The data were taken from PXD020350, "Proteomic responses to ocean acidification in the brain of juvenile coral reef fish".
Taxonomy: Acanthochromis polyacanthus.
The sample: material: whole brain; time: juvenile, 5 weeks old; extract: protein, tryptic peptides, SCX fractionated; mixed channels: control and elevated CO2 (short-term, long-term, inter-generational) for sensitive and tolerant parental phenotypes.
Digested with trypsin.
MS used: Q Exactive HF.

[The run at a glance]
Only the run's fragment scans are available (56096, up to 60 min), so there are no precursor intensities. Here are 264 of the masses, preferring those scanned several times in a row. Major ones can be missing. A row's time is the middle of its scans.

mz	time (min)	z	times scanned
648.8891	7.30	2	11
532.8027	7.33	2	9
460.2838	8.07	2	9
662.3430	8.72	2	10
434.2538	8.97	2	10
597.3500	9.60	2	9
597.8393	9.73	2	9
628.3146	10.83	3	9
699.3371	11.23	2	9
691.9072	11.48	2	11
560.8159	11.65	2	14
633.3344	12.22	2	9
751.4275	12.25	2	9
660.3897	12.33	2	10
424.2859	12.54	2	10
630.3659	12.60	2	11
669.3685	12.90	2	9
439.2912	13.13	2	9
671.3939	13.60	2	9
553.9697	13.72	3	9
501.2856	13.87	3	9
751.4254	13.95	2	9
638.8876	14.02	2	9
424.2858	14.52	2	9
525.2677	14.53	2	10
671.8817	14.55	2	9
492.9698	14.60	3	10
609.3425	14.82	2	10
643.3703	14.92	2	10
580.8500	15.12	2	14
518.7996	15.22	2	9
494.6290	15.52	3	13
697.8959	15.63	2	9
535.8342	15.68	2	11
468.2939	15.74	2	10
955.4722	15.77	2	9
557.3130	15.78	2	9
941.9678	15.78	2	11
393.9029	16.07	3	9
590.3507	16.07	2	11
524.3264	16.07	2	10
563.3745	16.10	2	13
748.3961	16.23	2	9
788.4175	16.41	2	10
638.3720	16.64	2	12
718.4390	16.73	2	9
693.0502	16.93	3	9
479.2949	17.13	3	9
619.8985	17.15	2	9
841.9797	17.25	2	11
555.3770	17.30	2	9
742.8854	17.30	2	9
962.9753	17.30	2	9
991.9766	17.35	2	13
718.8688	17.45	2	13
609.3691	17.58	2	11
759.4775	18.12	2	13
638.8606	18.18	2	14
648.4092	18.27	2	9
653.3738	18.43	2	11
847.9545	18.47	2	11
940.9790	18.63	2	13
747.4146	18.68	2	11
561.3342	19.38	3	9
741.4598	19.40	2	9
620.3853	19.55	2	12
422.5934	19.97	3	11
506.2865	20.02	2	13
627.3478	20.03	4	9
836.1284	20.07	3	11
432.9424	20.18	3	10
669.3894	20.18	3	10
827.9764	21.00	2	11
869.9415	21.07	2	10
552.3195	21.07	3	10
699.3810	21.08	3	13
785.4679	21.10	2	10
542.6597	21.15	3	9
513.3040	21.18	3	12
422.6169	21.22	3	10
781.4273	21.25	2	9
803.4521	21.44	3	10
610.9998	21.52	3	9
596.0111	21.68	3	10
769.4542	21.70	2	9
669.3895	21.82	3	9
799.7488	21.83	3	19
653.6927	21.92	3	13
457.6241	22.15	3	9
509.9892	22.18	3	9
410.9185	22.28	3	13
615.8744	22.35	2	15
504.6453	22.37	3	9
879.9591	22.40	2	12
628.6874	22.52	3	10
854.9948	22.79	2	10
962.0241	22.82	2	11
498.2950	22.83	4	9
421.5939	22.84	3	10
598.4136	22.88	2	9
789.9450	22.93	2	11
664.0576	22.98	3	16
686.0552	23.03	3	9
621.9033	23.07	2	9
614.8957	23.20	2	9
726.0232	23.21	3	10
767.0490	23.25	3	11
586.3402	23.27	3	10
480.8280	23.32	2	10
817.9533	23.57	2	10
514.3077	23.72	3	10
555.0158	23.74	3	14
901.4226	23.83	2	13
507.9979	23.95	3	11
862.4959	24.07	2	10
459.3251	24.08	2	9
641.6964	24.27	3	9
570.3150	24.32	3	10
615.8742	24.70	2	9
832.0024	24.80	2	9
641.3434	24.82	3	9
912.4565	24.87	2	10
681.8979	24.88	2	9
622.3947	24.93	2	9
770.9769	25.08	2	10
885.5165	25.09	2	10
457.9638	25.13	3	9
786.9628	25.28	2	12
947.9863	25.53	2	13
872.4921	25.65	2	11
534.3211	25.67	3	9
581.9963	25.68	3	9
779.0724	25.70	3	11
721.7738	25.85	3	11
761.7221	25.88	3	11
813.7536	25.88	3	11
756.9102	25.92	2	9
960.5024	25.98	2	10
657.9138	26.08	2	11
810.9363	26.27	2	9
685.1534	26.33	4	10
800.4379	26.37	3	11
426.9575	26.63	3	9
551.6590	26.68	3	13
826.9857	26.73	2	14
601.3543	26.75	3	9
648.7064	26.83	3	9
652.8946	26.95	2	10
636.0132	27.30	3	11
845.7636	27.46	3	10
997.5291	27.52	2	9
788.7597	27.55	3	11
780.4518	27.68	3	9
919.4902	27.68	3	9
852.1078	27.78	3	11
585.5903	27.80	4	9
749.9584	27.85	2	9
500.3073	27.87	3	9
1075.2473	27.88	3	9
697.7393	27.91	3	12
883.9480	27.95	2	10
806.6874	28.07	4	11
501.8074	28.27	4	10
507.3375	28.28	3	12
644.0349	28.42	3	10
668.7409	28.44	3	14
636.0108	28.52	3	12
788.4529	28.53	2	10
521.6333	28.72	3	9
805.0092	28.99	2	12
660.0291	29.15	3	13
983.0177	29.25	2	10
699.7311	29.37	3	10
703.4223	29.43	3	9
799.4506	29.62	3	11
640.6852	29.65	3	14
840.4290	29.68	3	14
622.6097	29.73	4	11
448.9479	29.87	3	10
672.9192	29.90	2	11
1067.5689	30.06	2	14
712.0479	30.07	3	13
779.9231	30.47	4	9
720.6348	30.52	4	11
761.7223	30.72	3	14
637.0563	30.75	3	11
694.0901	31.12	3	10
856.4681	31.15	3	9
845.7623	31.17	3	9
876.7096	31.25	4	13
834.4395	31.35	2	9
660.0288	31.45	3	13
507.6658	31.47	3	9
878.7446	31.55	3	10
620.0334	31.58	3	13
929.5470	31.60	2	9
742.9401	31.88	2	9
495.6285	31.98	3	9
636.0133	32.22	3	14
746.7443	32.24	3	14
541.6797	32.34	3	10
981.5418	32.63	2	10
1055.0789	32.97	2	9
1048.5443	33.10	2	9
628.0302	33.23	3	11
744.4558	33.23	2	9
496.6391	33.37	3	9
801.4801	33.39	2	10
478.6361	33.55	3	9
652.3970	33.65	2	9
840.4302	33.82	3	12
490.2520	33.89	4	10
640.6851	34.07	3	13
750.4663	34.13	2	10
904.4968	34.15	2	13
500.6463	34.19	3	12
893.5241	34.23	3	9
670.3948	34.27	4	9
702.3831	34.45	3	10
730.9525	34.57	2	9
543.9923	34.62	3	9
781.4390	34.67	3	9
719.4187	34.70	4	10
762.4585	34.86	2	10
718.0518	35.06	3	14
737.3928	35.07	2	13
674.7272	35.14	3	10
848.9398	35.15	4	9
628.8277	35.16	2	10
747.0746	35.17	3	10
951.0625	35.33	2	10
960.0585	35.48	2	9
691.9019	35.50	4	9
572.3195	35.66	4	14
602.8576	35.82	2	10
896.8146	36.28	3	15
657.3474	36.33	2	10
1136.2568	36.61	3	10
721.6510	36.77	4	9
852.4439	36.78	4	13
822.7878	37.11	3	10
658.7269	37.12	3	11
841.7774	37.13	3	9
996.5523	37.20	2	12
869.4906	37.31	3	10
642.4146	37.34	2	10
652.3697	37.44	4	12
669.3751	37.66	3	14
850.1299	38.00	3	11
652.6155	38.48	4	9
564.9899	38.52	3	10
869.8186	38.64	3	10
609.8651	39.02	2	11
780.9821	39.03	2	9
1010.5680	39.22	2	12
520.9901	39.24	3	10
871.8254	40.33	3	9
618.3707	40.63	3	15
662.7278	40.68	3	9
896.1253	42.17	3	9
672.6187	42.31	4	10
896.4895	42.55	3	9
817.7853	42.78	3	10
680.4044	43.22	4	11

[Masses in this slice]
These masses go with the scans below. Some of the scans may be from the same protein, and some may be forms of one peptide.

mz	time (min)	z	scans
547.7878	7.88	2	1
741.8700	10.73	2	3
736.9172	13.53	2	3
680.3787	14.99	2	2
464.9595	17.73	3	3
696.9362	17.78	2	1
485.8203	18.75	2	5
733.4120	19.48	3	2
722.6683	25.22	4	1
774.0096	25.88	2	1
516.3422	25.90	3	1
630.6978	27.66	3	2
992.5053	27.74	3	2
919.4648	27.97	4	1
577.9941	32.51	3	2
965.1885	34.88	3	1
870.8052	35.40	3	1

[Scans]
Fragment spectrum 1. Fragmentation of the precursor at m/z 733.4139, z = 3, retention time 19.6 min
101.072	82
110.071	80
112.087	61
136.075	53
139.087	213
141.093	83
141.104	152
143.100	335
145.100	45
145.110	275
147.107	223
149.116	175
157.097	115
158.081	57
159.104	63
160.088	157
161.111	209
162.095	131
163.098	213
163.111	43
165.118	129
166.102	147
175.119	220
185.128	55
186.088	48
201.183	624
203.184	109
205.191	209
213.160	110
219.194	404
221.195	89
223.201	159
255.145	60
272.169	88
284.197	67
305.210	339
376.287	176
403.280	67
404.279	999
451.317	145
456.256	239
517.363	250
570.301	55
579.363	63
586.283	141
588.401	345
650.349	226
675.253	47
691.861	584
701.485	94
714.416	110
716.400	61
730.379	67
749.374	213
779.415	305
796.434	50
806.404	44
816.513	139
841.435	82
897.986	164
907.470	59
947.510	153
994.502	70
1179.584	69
Peptide call: (itraq8)-VIAIN(deam)SVGQSQPSRPSPR (prob. 99%)
Peak assignments: 101.07 = Q immonium, 112.09 = R-NH3 immonium, 157.10 = internal VG, 175.12 = y1, 185.13 = internal IA, 186.09 = internal GQ, 255.15 = y2-NH3, 272.17 = y2, 305.21 = tag ion, 376.29 = a1, 404.28 = b1, 456.26 = y4, 517.36 = b2, 570.30 = y10++, 588.40 = b3, 691.86 = y13++, 701.49 = b4, 749.37 = y14++, 779.42 = y7-NH3, 796.43 = y7, 816.51 = b5, 841.44 = y16++, 897.99 = y17++, 907.47 = y8-NH3, 994.50 = y9-NH3, 1179.58 = y11-NH3

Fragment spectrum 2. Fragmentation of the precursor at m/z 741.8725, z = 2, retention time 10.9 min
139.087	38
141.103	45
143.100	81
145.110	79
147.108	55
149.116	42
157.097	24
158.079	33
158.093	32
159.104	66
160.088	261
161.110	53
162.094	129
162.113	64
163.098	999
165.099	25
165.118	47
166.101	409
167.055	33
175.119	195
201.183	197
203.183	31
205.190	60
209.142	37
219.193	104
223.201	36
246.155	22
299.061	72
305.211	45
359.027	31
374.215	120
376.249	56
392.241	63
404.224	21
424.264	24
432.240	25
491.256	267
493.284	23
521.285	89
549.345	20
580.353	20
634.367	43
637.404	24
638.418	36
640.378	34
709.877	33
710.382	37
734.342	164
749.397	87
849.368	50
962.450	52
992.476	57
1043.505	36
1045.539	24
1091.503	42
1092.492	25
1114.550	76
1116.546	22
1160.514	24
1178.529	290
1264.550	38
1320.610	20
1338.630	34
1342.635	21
Peptide call: (itraq8)-SEIDQDSASAR (prob. 99%)
Peak assignments: 158.09 = y1-NH3, 175.12 = y1, 246.16 = y2, 305.21 = tag ion, 392.24 = b1, 404.22 = y4, 491.26 = y5, 521.29 = b2, 634.37 = b3, 734.34 = y7, 749.40 = b4, 849.37 = y8, 962.45 = y9, 992.48 = b6, 1091.50 = y10

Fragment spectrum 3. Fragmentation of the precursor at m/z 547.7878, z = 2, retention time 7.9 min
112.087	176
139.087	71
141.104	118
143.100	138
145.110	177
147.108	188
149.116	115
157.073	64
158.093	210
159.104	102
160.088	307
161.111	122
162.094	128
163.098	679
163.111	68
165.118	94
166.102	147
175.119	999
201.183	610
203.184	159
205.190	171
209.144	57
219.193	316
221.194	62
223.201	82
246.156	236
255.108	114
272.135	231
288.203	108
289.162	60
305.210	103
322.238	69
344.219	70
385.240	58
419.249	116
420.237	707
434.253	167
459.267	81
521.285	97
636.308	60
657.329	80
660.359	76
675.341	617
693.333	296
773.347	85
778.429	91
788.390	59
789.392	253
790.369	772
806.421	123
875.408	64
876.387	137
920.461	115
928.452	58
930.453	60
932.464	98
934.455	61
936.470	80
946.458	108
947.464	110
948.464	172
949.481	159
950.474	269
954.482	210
Peptide call: (itraq8)-DESGLNR (prob. 98%)
Peak assignments: 112.09 = R-NH3 immonium, 158.09 = y1-NH3, 175.12 = y1, 272.14 = y2-NH3, 289.16 = y2, 305.21 = tag ion, 420.24 = b1, 459.27 = y4, 521.29 = a2, 636.31 = b3, 657.33 = y6-H2O, 675.34 = y6, 693.33 = b4, 778.43 = a5, 806.42 = b5, 920.46 = b6

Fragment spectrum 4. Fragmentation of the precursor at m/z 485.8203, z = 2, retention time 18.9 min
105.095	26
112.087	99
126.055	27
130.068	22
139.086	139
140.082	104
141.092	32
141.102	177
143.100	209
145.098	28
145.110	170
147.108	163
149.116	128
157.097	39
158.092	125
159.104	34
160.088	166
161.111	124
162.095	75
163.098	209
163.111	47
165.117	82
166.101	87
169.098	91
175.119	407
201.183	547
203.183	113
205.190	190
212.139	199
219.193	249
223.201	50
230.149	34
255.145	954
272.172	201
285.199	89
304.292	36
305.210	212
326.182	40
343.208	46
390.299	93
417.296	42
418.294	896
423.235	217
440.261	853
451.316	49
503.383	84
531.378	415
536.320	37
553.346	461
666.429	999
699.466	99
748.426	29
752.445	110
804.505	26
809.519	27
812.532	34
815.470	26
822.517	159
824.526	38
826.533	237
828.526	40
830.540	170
Peptide call: none found

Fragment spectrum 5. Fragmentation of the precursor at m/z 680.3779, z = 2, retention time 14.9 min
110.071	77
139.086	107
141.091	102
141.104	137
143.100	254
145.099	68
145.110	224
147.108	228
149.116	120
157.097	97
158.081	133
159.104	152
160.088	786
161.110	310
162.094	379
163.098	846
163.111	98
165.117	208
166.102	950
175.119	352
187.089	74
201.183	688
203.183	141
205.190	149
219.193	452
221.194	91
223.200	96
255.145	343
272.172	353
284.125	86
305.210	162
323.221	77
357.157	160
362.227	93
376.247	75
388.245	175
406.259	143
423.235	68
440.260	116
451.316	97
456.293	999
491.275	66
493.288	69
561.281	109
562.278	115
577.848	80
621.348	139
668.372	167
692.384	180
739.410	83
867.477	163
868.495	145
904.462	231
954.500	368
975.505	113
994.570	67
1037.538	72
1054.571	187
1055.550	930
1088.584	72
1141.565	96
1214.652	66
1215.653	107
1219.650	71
Peptide call: (itraq8)-TSGAAPDAIPR (prob. 99%)
Peak assignments: 175.12 = y1, 255.15 = y2-NH3, 272.17 = y2, 284.13 = internal APD, 305.21 = tag ion, 406.26 = b1, 456.29 = y4, 493.29 = b2, 621.35 = b4, 668.37 = y6, 692.38 = b5, 739.41 = y7, 867.48 = y9, 904.46 = b7, 954.50 = y10, 975.51 = b8, 1088.58 = b9

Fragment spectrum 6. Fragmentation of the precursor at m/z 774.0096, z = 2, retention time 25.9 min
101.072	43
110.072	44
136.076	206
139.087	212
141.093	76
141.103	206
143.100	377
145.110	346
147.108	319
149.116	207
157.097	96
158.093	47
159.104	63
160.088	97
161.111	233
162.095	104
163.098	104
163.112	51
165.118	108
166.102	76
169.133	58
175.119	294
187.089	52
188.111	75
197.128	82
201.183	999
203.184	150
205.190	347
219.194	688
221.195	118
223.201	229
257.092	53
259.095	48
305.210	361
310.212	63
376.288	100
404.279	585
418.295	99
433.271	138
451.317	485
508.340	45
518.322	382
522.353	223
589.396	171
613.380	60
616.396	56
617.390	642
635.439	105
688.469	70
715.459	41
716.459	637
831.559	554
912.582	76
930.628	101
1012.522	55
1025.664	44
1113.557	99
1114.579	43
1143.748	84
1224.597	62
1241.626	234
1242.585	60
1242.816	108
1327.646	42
Peptide call: (itraq8)-VNVVPVIAK(itraq8) (prob. 99%)
Peak assignments: 305.21 = tag ion, 310.21 = internal PVI, 376.29 = a1, 404.28 = b1, 451.32 = y1, 518.32 = b2, 522.35 = y2, 589.40 = a3, 617.39 = b3, 635.44 = y3, 688.47 = a4, 716.46 = b4, 831.56 = y5, 912.58 = b6, 930.63 = y6, 1025.66 = b7, 1143.75 = y8

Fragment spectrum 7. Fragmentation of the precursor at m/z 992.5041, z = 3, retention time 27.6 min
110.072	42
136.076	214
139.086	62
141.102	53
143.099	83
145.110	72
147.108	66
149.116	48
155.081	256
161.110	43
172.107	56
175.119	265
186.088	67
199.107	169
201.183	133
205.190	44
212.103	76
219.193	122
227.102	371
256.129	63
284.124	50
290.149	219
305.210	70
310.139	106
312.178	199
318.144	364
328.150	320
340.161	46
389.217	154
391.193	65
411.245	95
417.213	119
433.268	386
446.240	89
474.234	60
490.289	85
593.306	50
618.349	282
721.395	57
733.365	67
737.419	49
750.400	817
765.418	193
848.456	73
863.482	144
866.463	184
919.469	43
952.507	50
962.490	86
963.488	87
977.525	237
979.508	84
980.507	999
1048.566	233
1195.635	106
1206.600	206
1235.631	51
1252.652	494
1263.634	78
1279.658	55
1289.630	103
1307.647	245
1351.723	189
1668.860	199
Peptide call: (itraq8)-QGQFTNPETPGYVGFANLPNQVHR (prob. 99%)
Peak assignments: 110.07 = H immonium, 136.08 = Y immonium, 155.08 = internal PG, 175.12 = y1, 186.09 = internal GQ, 199.11 = internal TP, 212.10 = internal NP, 227.10 = internal PE, 256.13 = internal TPG, 305.21 = tag ion, 310.14 = internal PET-H2O, 312.18 = y2, 318.14 = internal PGY, 328.15 = internal PET, 340.16 = internal PNQ, 411.25 = y3, 417.21 = internal PGYV, 433.27 = b1, 446.24 = internal FANL, 474.23 = internal PGYVG, 490.29 = b2, 618.35 = b3, 733.37 = y6-NH3, 737.42 = a4, 750.40 = y6, 765.42 = b4, 848.46 = b5-H2O, 863.48 = y7, 866.46 = b5, 952.51 = a6, 962.49 = b6-H2O, 963.49 = b6-NH3, 977.53 = y8, 980.51 = b6, 1048.57 = y9, 1195.64 = y10, 1206.60 = b8, 1235.63 = y11-NH3, 1252.65 = y11, 1279.66 = a9, 1289.63 = b9-H2O, 1307.65 = b9, 1351.72 = y12, 1668.86 = y15

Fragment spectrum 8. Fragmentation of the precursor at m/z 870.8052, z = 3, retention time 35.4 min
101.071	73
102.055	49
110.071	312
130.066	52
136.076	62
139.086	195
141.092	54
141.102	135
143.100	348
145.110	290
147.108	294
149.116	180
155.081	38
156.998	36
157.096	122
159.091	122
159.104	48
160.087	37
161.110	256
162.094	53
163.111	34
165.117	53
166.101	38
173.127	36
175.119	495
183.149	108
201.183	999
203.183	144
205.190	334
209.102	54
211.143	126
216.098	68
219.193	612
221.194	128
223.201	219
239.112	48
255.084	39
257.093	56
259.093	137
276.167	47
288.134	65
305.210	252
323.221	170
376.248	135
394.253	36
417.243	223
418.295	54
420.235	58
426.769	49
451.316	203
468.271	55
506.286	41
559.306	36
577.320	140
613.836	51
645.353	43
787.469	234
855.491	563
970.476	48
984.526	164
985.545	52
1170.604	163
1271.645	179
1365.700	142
Peptide call: (itraq8)-K(itraq8)DNMEITWEPLLDLER (prob. 98%)
Peak assignments: 102.06 = E immonium, 159.09 = W immonium, 175.12 = y1, 305.21 = tag ion, 417.24 = y3, 426.77 = b2++, 613.84 = b5++, 645.35 = y5, 855.49 = y7, 984.53 = y8, 1170.60 = y9, 1271.65 = y10

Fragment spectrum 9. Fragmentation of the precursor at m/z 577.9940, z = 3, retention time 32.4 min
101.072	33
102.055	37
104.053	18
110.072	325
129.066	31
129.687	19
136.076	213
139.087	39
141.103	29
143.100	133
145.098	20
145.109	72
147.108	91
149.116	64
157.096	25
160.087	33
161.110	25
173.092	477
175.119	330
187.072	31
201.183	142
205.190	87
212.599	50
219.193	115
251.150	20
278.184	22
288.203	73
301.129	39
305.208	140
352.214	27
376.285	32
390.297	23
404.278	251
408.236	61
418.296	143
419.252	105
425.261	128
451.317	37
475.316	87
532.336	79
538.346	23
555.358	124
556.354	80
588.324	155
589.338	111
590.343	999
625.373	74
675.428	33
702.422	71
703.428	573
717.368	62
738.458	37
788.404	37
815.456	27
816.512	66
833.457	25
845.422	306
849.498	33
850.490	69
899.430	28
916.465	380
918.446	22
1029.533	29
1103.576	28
Peptide call: (itraq8)-VADLIAGAEYHLR (prob. 99%)
Peak assignments: 101.07 = internal AG-CO, 102.06 = E immonium, 110.07 = H immonium, 129.07 = internal AG, 136.08 = Y immonium, 175.12 = y1, 187.07 = internal AD, 251.15 = internal HL, 288.20 = y2, 301.13 = internal YH, 376.29 = a1, 404.28 = b1, 408.24 = y3-NH3, 425.26 = y3, 475.32 = b2, 588.32 = y4, 590.34 = b3, 703.43 = b4, 717.37 = y5, 788.40 = y6, 816.51 = b5, 845.42 = y7, 899.43 = y8-NH3, 916.47 = y8
Probably mixed in: (itraq8)-NLVDSYLSIIHR (3+), giving 532.34 = b2, 538.35 = y4, 625.37 = y5, 738.46 = y6, 1103.58 = y9

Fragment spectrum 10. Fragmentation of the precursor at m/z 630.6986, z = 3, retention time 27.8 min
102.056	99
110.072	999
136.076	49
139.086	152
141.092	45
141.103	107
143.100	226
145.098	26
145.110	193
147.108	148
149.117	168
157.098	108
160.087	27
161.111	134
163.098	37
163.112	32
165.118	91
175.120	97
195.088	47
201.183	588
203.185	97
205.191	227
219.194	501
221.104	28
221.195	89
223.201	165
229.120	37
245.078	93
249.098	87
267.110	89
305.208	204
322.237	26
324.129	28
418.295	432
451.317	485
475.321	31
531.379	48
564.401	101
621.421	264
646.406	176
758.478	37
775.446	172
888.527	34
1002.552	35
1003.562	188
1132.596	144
Peptide call: (itraq8)-ILDEIDEHGIK(itraq8) (prob. 99%)
Peak assignments: 102.06 = E immonium, 110.07 = H immonium, 195.09 = internal HG, 229.12 = internal LD, 245.08 = internal DE, 249.10 = internal EH-H2O, 267.11 = internal EH, 324.13 = internal EHG, 418.30 = b1, 451.32 = y1, 531.38 = b2, 564.40 = y2, 621.42 = y3, 646.41 = b3, 758.48 = y4, 775.45 = b4, 888.53 = b5, 1002.55 = y6, 1003.56 = b6, 1132.60 = b7

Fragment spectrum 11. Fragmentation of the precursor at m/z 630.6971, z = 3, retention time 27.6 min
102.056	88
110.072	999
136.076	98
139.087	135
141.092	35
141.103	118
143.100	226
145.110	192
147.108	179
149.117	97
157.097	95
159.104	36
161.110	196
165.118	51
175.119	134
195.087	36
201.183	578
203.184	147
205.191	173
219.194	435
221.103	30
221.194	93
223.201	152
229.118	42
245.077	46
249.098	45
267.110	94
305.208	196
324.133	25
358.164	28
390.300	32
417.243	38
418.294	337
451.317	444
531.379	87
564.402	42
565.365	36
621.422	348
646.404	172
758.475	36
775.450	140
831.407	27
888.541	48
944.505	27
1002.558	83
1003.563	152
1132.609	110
Same precursor as scan 10 and at about the same time. Shared peaks include that scan's b5, b6, b7, y1, y2, y3, y4 and y6.
Peptide call: (itraq8)-ILDEIDEHGIK(itraq8) (prob. 99%)
Peak assignments: 102.06 = E immonium, 110.07 = H immonium, 195.09 = internal HG, 229.12 = internal LD, 245.08 = internal DE, 249.10 = internal EH-H2O, 267.11 = internal EH, 390.30 = a1, 418.29 = b1, 451.32 = y1, 531.38 = b2, 564.40 = y2, 621.42 = y3, 646.40 = b3, 758.48 = y4, 775.45 = b4, 888.54 = b5, 1002.56 = y6, 1003.56 = b6, 1132.61 = b7

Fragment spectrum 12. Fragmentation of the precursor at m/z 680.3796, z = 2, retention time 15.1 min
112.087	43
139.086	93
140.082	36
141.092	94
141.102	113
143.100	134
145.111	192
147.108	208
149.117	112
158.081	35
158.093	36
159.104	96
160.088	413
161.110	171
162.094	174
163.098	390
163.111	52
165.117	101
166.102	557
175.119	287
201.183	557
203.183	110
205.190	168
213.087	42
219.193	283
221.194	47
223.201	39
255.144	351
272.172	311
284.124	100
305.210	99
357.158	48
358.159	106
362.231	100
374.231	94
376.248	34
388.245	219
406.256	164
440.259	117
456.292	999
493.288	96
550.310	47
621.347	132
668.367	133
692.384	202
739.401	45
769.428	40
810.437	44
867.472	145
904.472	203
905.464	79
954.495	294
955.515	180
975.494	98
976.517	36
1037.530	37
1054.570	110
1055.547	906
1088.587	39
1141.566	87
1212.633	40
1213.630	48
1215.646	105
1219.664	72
The same precursor as scan 5 and at about the same time. Recurring here: that scan's b9, y1, y2, y4, y6, y7, y9 and y10.
Peptide call: (itraq8)-TSGAAPDAIPR (prob. 99%)
Peak assignments: 112.09 = R-NH3 immonium, 158.09 = y1-NH3, 175.12 = y1, 255.14 = y2-NH3, 272.17 = y2, 284.12 = internal APD, 305.21 = tag ion, 406.26 = b1, 456.29 = y4, 493.29 = b2, 550.31 = b3, 621.35 = b4, 668.37 = y6, 692.38 = b5, 739.40 = y7, 810.44 = y8, 867.47 = y9, 904.47 = b7, 954.50 = y10, 975.49 = b8, 1088.59 = b9

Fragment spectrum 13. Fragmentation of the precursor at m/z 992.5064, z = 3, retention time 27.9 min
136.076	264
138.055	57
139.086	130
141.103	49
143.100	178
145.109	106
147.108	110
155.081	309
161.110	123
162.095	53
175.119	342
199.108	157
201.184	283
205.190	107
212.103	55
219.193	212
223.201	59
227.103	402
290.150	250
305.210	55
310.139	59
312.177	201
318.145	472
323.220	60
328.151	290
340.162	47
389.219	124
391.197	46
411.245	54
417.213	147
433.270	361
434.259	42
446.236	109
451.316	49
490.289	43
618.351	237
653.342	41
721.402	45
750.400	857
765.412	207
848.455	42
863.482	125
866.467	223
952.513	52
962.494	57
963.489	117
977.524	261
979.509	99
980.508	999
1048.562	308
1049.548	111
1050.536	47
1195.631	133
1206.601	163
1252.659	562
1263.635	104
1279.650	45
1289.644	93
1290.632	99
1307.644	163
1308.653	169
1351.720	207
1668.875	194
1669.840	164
Same precursor as scan 7 and at about the same time. Recurring here: scan 7's y3, y6, y7, y8, y9, y10, y11 and y12.
Peptide call: (itraq8)-QGQFTNPETPGYVGFANLPNQVHR (prob. 99%)
Peak assignments: 136.08 = Y immonium, 155.08 = internal PG, 175.12 = y1, 199.11 = internal TP, 212.10 = internal NP, 227.10 = internal PE, 305.21 = tag ion, 310.14 = internal PET-H2O, 312.18 = y2, 318.15 = internal PGY, 328.15 = internal PET, 340.16 = internal PNQ, 411.25 = y3, 417.21 = internal PGYV, 433.27 = b1, 446.24 = internal FANL, 490.29 = b2, 618.35 = b3, 653.34 = y5, 750.40 = y6, 765.41 = b4, 848.46 = b5-H2O, 863.48 = y7, 866.47 = b5, 952.51 = a6, 962.49 = b6-H2O, 963.49 = b6-NH3, 977.52 = y8, 980.51 = b6, 1048.56 = y9, 1195.63 = y10, 1206.60 = b8, 1252.66 = y11, 1279.65 = a9, 1289.64 = b9-H2O, 1290.63 = b9-NH3, 1307.64 = b9, 1308.65 = b9 iso1, 1351.72 = y12

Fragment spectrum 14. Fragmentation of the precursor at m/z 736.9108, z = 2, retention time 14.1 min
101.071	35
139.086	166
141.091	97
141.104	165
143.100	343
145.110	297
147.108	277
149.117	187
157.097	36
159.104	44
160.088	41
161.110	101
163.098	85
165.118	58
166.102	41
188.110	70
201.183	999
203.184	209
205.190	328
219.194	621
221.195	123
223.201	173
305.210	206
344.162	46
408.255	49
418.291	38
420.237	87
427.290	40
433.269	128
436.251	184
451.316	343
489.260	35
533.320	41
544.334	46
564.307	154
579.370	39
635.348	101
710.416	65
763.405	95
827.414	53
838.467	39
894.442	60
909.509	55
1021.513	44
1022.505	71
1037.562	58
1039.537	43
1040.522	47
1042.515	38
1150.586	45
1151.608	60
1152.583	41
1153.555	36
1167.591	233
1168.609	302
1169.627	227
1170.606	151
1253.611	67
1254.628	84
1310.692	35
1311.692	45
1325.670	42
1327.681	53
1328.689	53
Peptide call: (itraq8)-MQAQMQK(itraq8) (prob. 99%)
Peak assignments: 101.07 = Q immonium, 305.21 = tag ion, 408.26 = a1, 436.25 = b1, 451.32 = y1, 564.31 = b2, 579.37 = y2, 635.35 = b3, 710.42 = y3, 763.41 = b4, 838.47 = y4, 894.44 = b5, 909.51 = y5, 1022.51 = b6, 1037.56 = y6

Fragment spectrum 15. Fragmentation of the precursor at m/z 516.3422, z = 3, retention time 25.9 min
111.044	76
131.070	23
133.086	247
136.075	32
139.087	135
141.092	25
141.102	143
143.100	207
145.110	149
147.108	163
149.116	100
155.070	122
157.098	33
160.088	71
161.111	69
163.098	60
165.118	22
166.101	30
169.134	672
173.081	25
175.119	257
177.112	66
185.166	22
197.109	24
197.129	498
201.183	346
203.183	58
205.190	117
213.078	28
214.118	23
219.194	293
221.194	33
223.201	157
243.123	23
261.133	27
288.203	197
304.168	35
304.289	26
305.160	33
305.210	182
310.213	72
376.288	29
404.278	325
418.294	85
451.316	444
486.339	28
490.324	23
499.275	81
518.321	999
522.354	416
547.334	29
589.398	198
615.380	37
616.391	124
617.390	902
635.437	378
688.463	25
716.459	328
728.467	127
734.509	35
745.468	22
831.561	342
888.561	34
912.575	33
Same neutral mass as scan 6, at another charge and at about the same time. The peaks in common include that scan's b2, b3, b4, b6, y1, y2, y3 and y5.
Peptide call: (itraq8)-VNVVPVIAK(itraq8) (prob. 99%)
Peak assignments: 169.13 = internal VP-CO, 197.13 = internal VP, 214.12 = internal NV, 305.21 = tag ion, 310.21 = internal PVI, 376.29 = a1, 404.28 = b1, 451.32 = y1, 490.32 = a2, 518.32 = b2, 522.35 = y2, 589.40 = a3, 617.39 = b3, 635.44 = y3, 688.46 = a4, 716.46 = b4, 734.51 = y4, 831.56 = y5, 912.58 = b6

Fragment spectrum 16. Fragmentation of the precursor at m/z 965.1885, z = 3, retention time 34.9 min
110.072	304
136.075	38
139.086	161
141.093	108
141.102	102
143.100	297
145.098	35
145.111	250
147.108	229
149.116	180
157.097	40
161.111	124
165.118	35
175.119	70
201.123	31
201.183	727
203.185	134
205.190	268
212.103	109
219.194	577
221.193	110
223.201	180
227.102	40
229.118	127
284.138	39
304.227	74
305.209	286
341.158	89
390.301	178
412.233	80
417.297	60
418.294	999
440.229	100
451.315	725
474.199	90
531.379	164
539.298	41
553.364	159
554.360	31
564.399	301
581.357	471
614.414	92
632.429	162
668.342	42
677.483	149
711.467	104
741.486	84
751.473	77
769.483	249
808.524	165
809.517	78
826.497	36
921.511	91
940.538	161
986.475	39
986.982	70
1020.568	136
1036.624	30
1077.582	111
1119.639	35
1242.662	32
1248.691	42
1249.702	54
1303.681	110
Peptide call: (itraq8)-LYPWGVVEVENPEHNDFLK(itraq8) (prob. 90%)
Peak assignments: 110.07 = H immonium, 136.08 = Y immonium, 305.21 = tag ion, 341.16 = internal PWG, 390.30 = a1, 418.29 = b1, 440.23 = internal PWGV, 451.32 = y1, 539.30 = y6++, 553.36 = a2, 564.40 = y2, 581.36 = b2, 711.47 = y3, 826.50 = y4, 921.51 = b5, 940.54 = y5, 1020.57 = b6, 1077.58 = y6, 1119.64 = b7, 1248.69 = b8, 1249.70 = b8 iso1, 1303.68 = y8

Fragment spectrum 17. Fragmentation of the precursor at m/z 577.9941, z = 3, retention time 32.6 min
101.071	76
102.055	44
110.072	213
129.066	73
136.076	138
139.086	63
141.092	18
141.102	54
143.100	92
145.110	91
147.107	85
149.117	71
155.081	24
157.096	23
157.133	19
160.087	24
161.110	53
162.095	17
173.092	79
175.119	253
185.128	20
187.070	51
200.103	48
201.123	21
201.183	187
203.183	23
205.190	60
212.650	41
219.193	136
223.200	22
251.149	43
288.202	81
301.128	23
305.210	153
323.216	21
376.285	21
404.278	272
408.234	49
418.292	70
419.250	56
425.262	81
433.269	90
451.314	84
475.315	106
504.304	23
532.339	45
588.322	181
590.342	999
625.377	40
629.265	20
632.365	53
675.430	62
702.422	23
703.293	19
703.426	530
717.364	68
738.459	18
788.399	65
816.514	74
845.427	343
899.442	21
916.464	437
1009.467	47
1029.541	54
Same precursor as scan 9 and at about the same time. Shared peaks include scan 9's y1, y2, y3, y4, y5, y6, y7 and y8.
Peptide call: (itraq8)-VADLIAGAEYHLR (prob. 99%)
Peak assignments: 101.07 = internal AG-CO, 102.06 = E immonium, 110.07 = H immonium, 129.07 = internal AG, 136.08 = Y immonium, 157.13 = internal IA-CO, 175.12 = y1, 185.13 = internal IA, 187.07 = internal AD, 200.10 = internal AGA, 251.15 = internal HL, 288.20 = y2, 301.13 = internal YH, 305.21 = tag ion, 376.29 = a1, 404.28 = b1, 408.23 = y3-NH3, 425.26 = y3, 475.32 = b2, 588.32 = y4, 590.34 = b3, 675.43 = a4, 703.43 = b4, 717.36 = y5, 788.40 = y6, 816.51 = b5, 845.43 = y7, 899.44 = y8-NH3, 916.46 = y8, 1029.54 = y9

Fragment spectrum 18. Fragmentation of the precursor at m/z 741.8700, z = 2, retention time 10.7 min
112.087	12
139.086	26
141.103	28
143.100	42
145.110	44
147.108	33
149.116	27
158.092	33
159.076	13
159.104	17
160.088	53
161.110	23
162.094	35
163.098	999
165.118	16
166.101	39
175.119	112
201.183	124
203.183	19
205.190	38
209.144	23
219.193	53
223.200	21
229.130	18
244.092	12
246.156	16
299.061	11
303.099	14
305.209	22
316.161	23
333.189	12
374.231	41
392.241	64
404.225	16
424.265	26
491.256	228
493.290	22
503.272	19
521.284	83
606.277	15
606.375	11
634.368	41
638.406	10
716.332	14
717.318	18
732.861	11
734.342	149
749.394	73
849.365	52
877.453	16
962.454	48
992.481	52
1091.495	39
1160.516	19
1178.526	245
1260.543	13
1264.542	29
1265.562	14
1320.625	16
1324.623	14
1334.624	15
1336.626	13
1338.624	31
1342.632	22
The same precursor as scan 2 and at about the same time. Recurring here: that scan's y1, y2, y4, y5, y7, y8, y9 and y10.
Peptide call: (itraq8)-SEIDQDSASAR (prob. 99%)
Peak assignments: 112.09 = R-NH3 immonium, 158.09 = y1-NH3, 175.12 = y1, 229.13 = y2-NH3, 246.16 = y2, 316.16 = y3-NH3, 333.19 = y3, 392.24 = b1, 404.23 = y4, 491.26 = y5, 493.29 = a2, 503.27 = b2-H2O, 521.28 = b2, 606.28 = y6, 606.38 = a3, 634.37 = b3, 716.33 = y7-H2O, 717.32 = y7-NH3, 732.86 = p-H2O++, 734.34 = y7, 749.39 = b4, 849.37 = y8, 877.45 = b5, 962.45 = y9, 992.48 = b6, 1091.50 = y10

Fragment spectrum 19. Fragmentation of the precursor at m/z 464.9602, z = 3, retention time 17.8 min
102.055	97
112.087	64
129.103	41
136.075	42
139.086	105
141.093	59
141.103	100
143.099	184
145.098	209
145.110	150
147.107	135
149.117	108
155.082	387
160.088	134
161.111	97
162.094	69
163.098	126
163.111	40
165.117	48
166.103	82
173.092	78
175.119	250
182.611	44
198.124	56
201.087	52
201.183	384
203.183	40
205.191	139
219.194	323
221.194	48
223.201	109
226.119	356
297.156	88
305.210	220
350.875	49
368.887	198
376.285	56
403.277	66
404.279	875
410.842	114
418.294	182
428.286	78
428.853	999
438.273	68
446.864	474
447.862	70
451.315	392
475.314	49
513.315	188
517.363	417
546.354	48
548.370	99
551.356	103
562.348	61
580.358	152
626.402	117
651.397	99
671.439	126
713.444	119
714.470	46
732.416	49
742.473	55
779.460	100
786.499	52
Peptide call: (itraq8)-VIPGAAEK(itraq8) (prob. 99%)
Peak assignments: 102.06 = E immonium, 226.12 = internal PGA, 297.16 = internal PGAA, 305.21 = tag ion, 376.29 = a1, 404.28 = b1, 451.32 = y1, 517.36 = b2, 562.35 = y2-H2O, 580.36 = y2, 651.40 = y3, 671.44 = b4, 742.47 = b5, 779.46 = y5

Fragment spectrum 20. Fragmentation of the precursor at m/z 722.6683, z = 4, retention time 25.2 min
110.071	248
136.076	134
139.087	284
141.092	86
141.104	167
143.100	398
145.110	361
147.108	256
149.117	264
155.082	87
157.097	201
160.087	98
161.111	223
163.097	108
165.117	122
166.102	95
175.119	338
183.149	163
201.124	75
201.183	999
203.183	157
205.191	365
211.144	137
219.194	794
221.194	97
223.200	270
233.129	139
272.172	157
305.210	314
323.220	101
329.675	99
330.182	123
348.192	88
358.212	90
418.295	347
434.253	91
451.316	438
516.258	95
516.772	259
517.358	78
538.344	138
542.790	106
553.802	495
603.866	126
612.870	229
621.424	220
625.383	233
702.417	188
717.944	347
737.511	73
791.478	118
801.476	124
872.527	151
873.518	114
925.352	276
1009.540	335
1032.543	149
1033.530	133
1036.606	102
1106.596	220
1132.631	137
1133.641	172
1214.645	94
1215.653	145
Peptide call: (itraq8)-K(itraq8)VAESTPIFLSPPGTESSK(itraq8) (prob. 99%)
Peak assignments: 305.21 = tag ion, 330.18 = internal FLS-H2O, 348.19 = internal FLS, 358.21 = internal PIF, 451.32 = y1, 538.34 = y2, 553.80 = y8++, 603.87 = b6-H2O++, 612.87 = b6++, 625.38 = y3, 717.94 = b8++, 737.51 = b1, 791.48 = b9++, 1009.54 = y7, 1106.60 = y8

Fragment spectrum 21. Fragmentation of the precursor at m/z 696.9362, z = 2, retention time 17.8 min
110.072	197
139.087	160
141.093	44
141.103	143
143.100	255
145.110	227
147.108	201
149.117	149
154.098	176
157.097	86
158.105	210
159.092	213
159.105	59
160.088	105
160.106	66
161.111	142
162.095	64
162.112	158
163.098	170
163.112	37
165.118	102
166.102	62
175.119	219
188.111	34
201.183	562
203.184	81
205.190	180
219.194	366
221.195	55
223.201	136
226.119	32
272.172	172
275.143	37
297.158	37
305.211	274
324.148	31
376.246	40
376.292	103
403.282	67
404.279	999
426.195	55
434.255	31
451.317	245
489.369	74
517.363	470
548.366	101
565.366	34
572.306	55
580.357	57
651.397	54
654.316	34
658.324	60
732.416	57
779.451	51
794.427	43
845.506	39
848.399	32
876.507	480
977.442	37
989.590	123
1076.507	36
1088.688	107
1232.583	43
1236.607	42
The same neutral mass as scan 19, in a different charge state and at about the same time. Recurring here: that scan's b1, b2, y1, y2, y3 and y5.
Peptide call: (itraq8)-VIPGAAEK(itraq8) (prob. 99%)
Peak assignments: 226.12 = internal PGA, 305.21 = tag ion, 404.28 = b1, 426.20 = internal PGAAE, 451.32 = y1, 489.37 = a2, 517.36 = b2, 580.36 = y2, 651.40 = y3, 779.45 = y5, 876.51 = y6, 989.59 = y7

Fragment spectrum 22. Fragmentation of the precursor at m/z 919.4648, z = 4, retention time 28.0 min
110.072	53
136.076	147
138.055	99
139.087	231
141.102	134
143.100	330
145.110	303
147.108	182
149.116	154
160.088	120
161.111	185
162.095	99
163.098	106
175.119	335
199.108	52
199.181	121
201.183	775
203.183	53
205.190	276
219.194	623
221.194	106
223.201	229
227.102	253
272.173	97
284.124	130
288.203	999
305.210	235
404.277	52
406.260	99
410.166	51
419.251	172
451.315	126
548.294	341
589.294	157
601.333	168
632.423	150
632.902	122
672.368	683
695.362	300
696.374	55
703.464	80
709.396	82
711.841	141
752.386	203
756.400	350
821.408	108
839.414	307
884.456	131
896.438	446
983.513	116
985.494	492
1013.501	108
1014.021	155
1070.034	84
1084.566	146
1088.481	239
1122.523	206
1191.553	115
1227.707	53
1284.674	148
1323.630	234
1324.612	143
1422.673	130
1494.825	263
Peptide call: (itraq8)-NEFGSGPESNVIIGYSGEDK(itraq8)PTDAPTDLR picked at isotope +1 (prob. 98%)
Peak assignments: 136.08 = Y immonium, 175.12 = y1, 199.11 = internal PT, 227.10 = internal PE, 284.12 = internal GPE, 288.20 = y2, 305.21 = tag ion, 419.25 = b1, 548.29 = b2, 601.33 = y5, 672.37 = y6, 695.36 = b3, 709.40 = y10++, 752.39 = b4, 821.41 = b5-H2O, 839.41 = b5, 896.44 = b6, 985.49 = y9, 1013.50 = y16++, 1070.03 = y17++, 1122.52 = b8, 1191.55 = b9-H2O, 1323.63 = b10, 1422.67 = b11

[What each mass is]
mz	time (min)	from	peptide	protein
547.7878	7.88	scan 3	(itraq8)-DESGLNR	Septin (A0A3Q1EBF1)
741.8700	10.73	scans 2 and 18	(itraq8)-SEIDQDSASAR	Neural cell adhesion molecule L1 (A0A3Q1GDH6)
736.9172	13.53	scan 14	(itraq8)-MQAQMQK(itraq8)	Septin (A0A3Q1EBF1)
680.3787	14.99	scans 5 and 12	(itraq8)-TSGAAPDAIPR	Neural cell adhesion molecule L1 (A0A3Q1GDH6)
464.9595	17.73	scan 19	(itraq8)-VIPGAAEK(itraq8)	Septin (A0A3Q1EBF1)
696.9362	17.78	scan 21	(itraq8)-VIPGAAEK(itraq8)	Septin (A0A3Q1EBF1)
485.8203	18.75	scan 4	no label	-
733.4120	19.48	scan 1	(itraq8)-VIAIN(deam)SVGQSQPSRPSPR	Neural cell adhesion molecule L1 (A0A3Q1GDH6)
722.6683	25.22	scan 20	(itraq8)-K(itraq8)VAESTPIFLSPPGTESSK(itraq8)	Neural cell adhesion molecule L1 (A0A3Q1GDH6)
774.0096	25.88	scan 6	(itraq8)-VNVVPVIAK(itraq8)	Septin (A0A3Q1EBF1)
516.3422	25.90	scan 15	(itraq8)-VNVVPVIAK(itraq8)	Septin (A0A3Q1EBF1)
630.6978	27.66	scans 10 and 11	(itraq8)-ILDEIDEHGIK(itraq8)	Septin (A0A3Q1EBF1)
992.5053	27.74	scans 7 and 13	(itraq8)-QGQFTNPETPGYVGFANLPNQVHR	Septin (A0A3Q1EBF1)
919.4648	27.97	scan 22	(itraq8)-NEFGSGPESNVIIGYSGEDK(itraq8)PTDAPTDLR picked at isotope +1	Neural cell adhesion molecule L1 (A0A3Q1GDH6)
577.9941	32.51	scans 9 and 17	(itraq8)-VADLIAGAEYHLR	Neural cell adhesion molecule L1 (A0A3Q1GDH6)
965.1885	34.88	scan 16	(itraq8)-LYPWGVVEVENPEHNDFLK(itraq8)	Septin (A0A3Q1EBF1)
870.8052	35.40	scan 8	(itraq8)-K(itraq8)DNMEITWEPLLDLER	Neural cell adhesion molecule L1 (A0A3Q1GDH6)

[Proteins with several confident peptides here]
- Scans 1, 2, 5, 8, 9, 12, 17, 18, 20 and 22: 7 peptides of Neural cell adhesion molecule L1 (A0A3Q1GDH6). These scans cover residues 255-273, 613-623, 719-736, 739-749, 758-773, 822-850 and 1197-1209 of its 1383 residues.
- Scans 3, 6, 7, 10, 11, 13, 14, 15, 16, 19 and 21: 7 peptides of Septin (A0A3Q1EBF1). These scans cover residues 9-32, 70-77, 135-141, 178-186, 202-212, 260-278 and 356-362 of its 371 residues.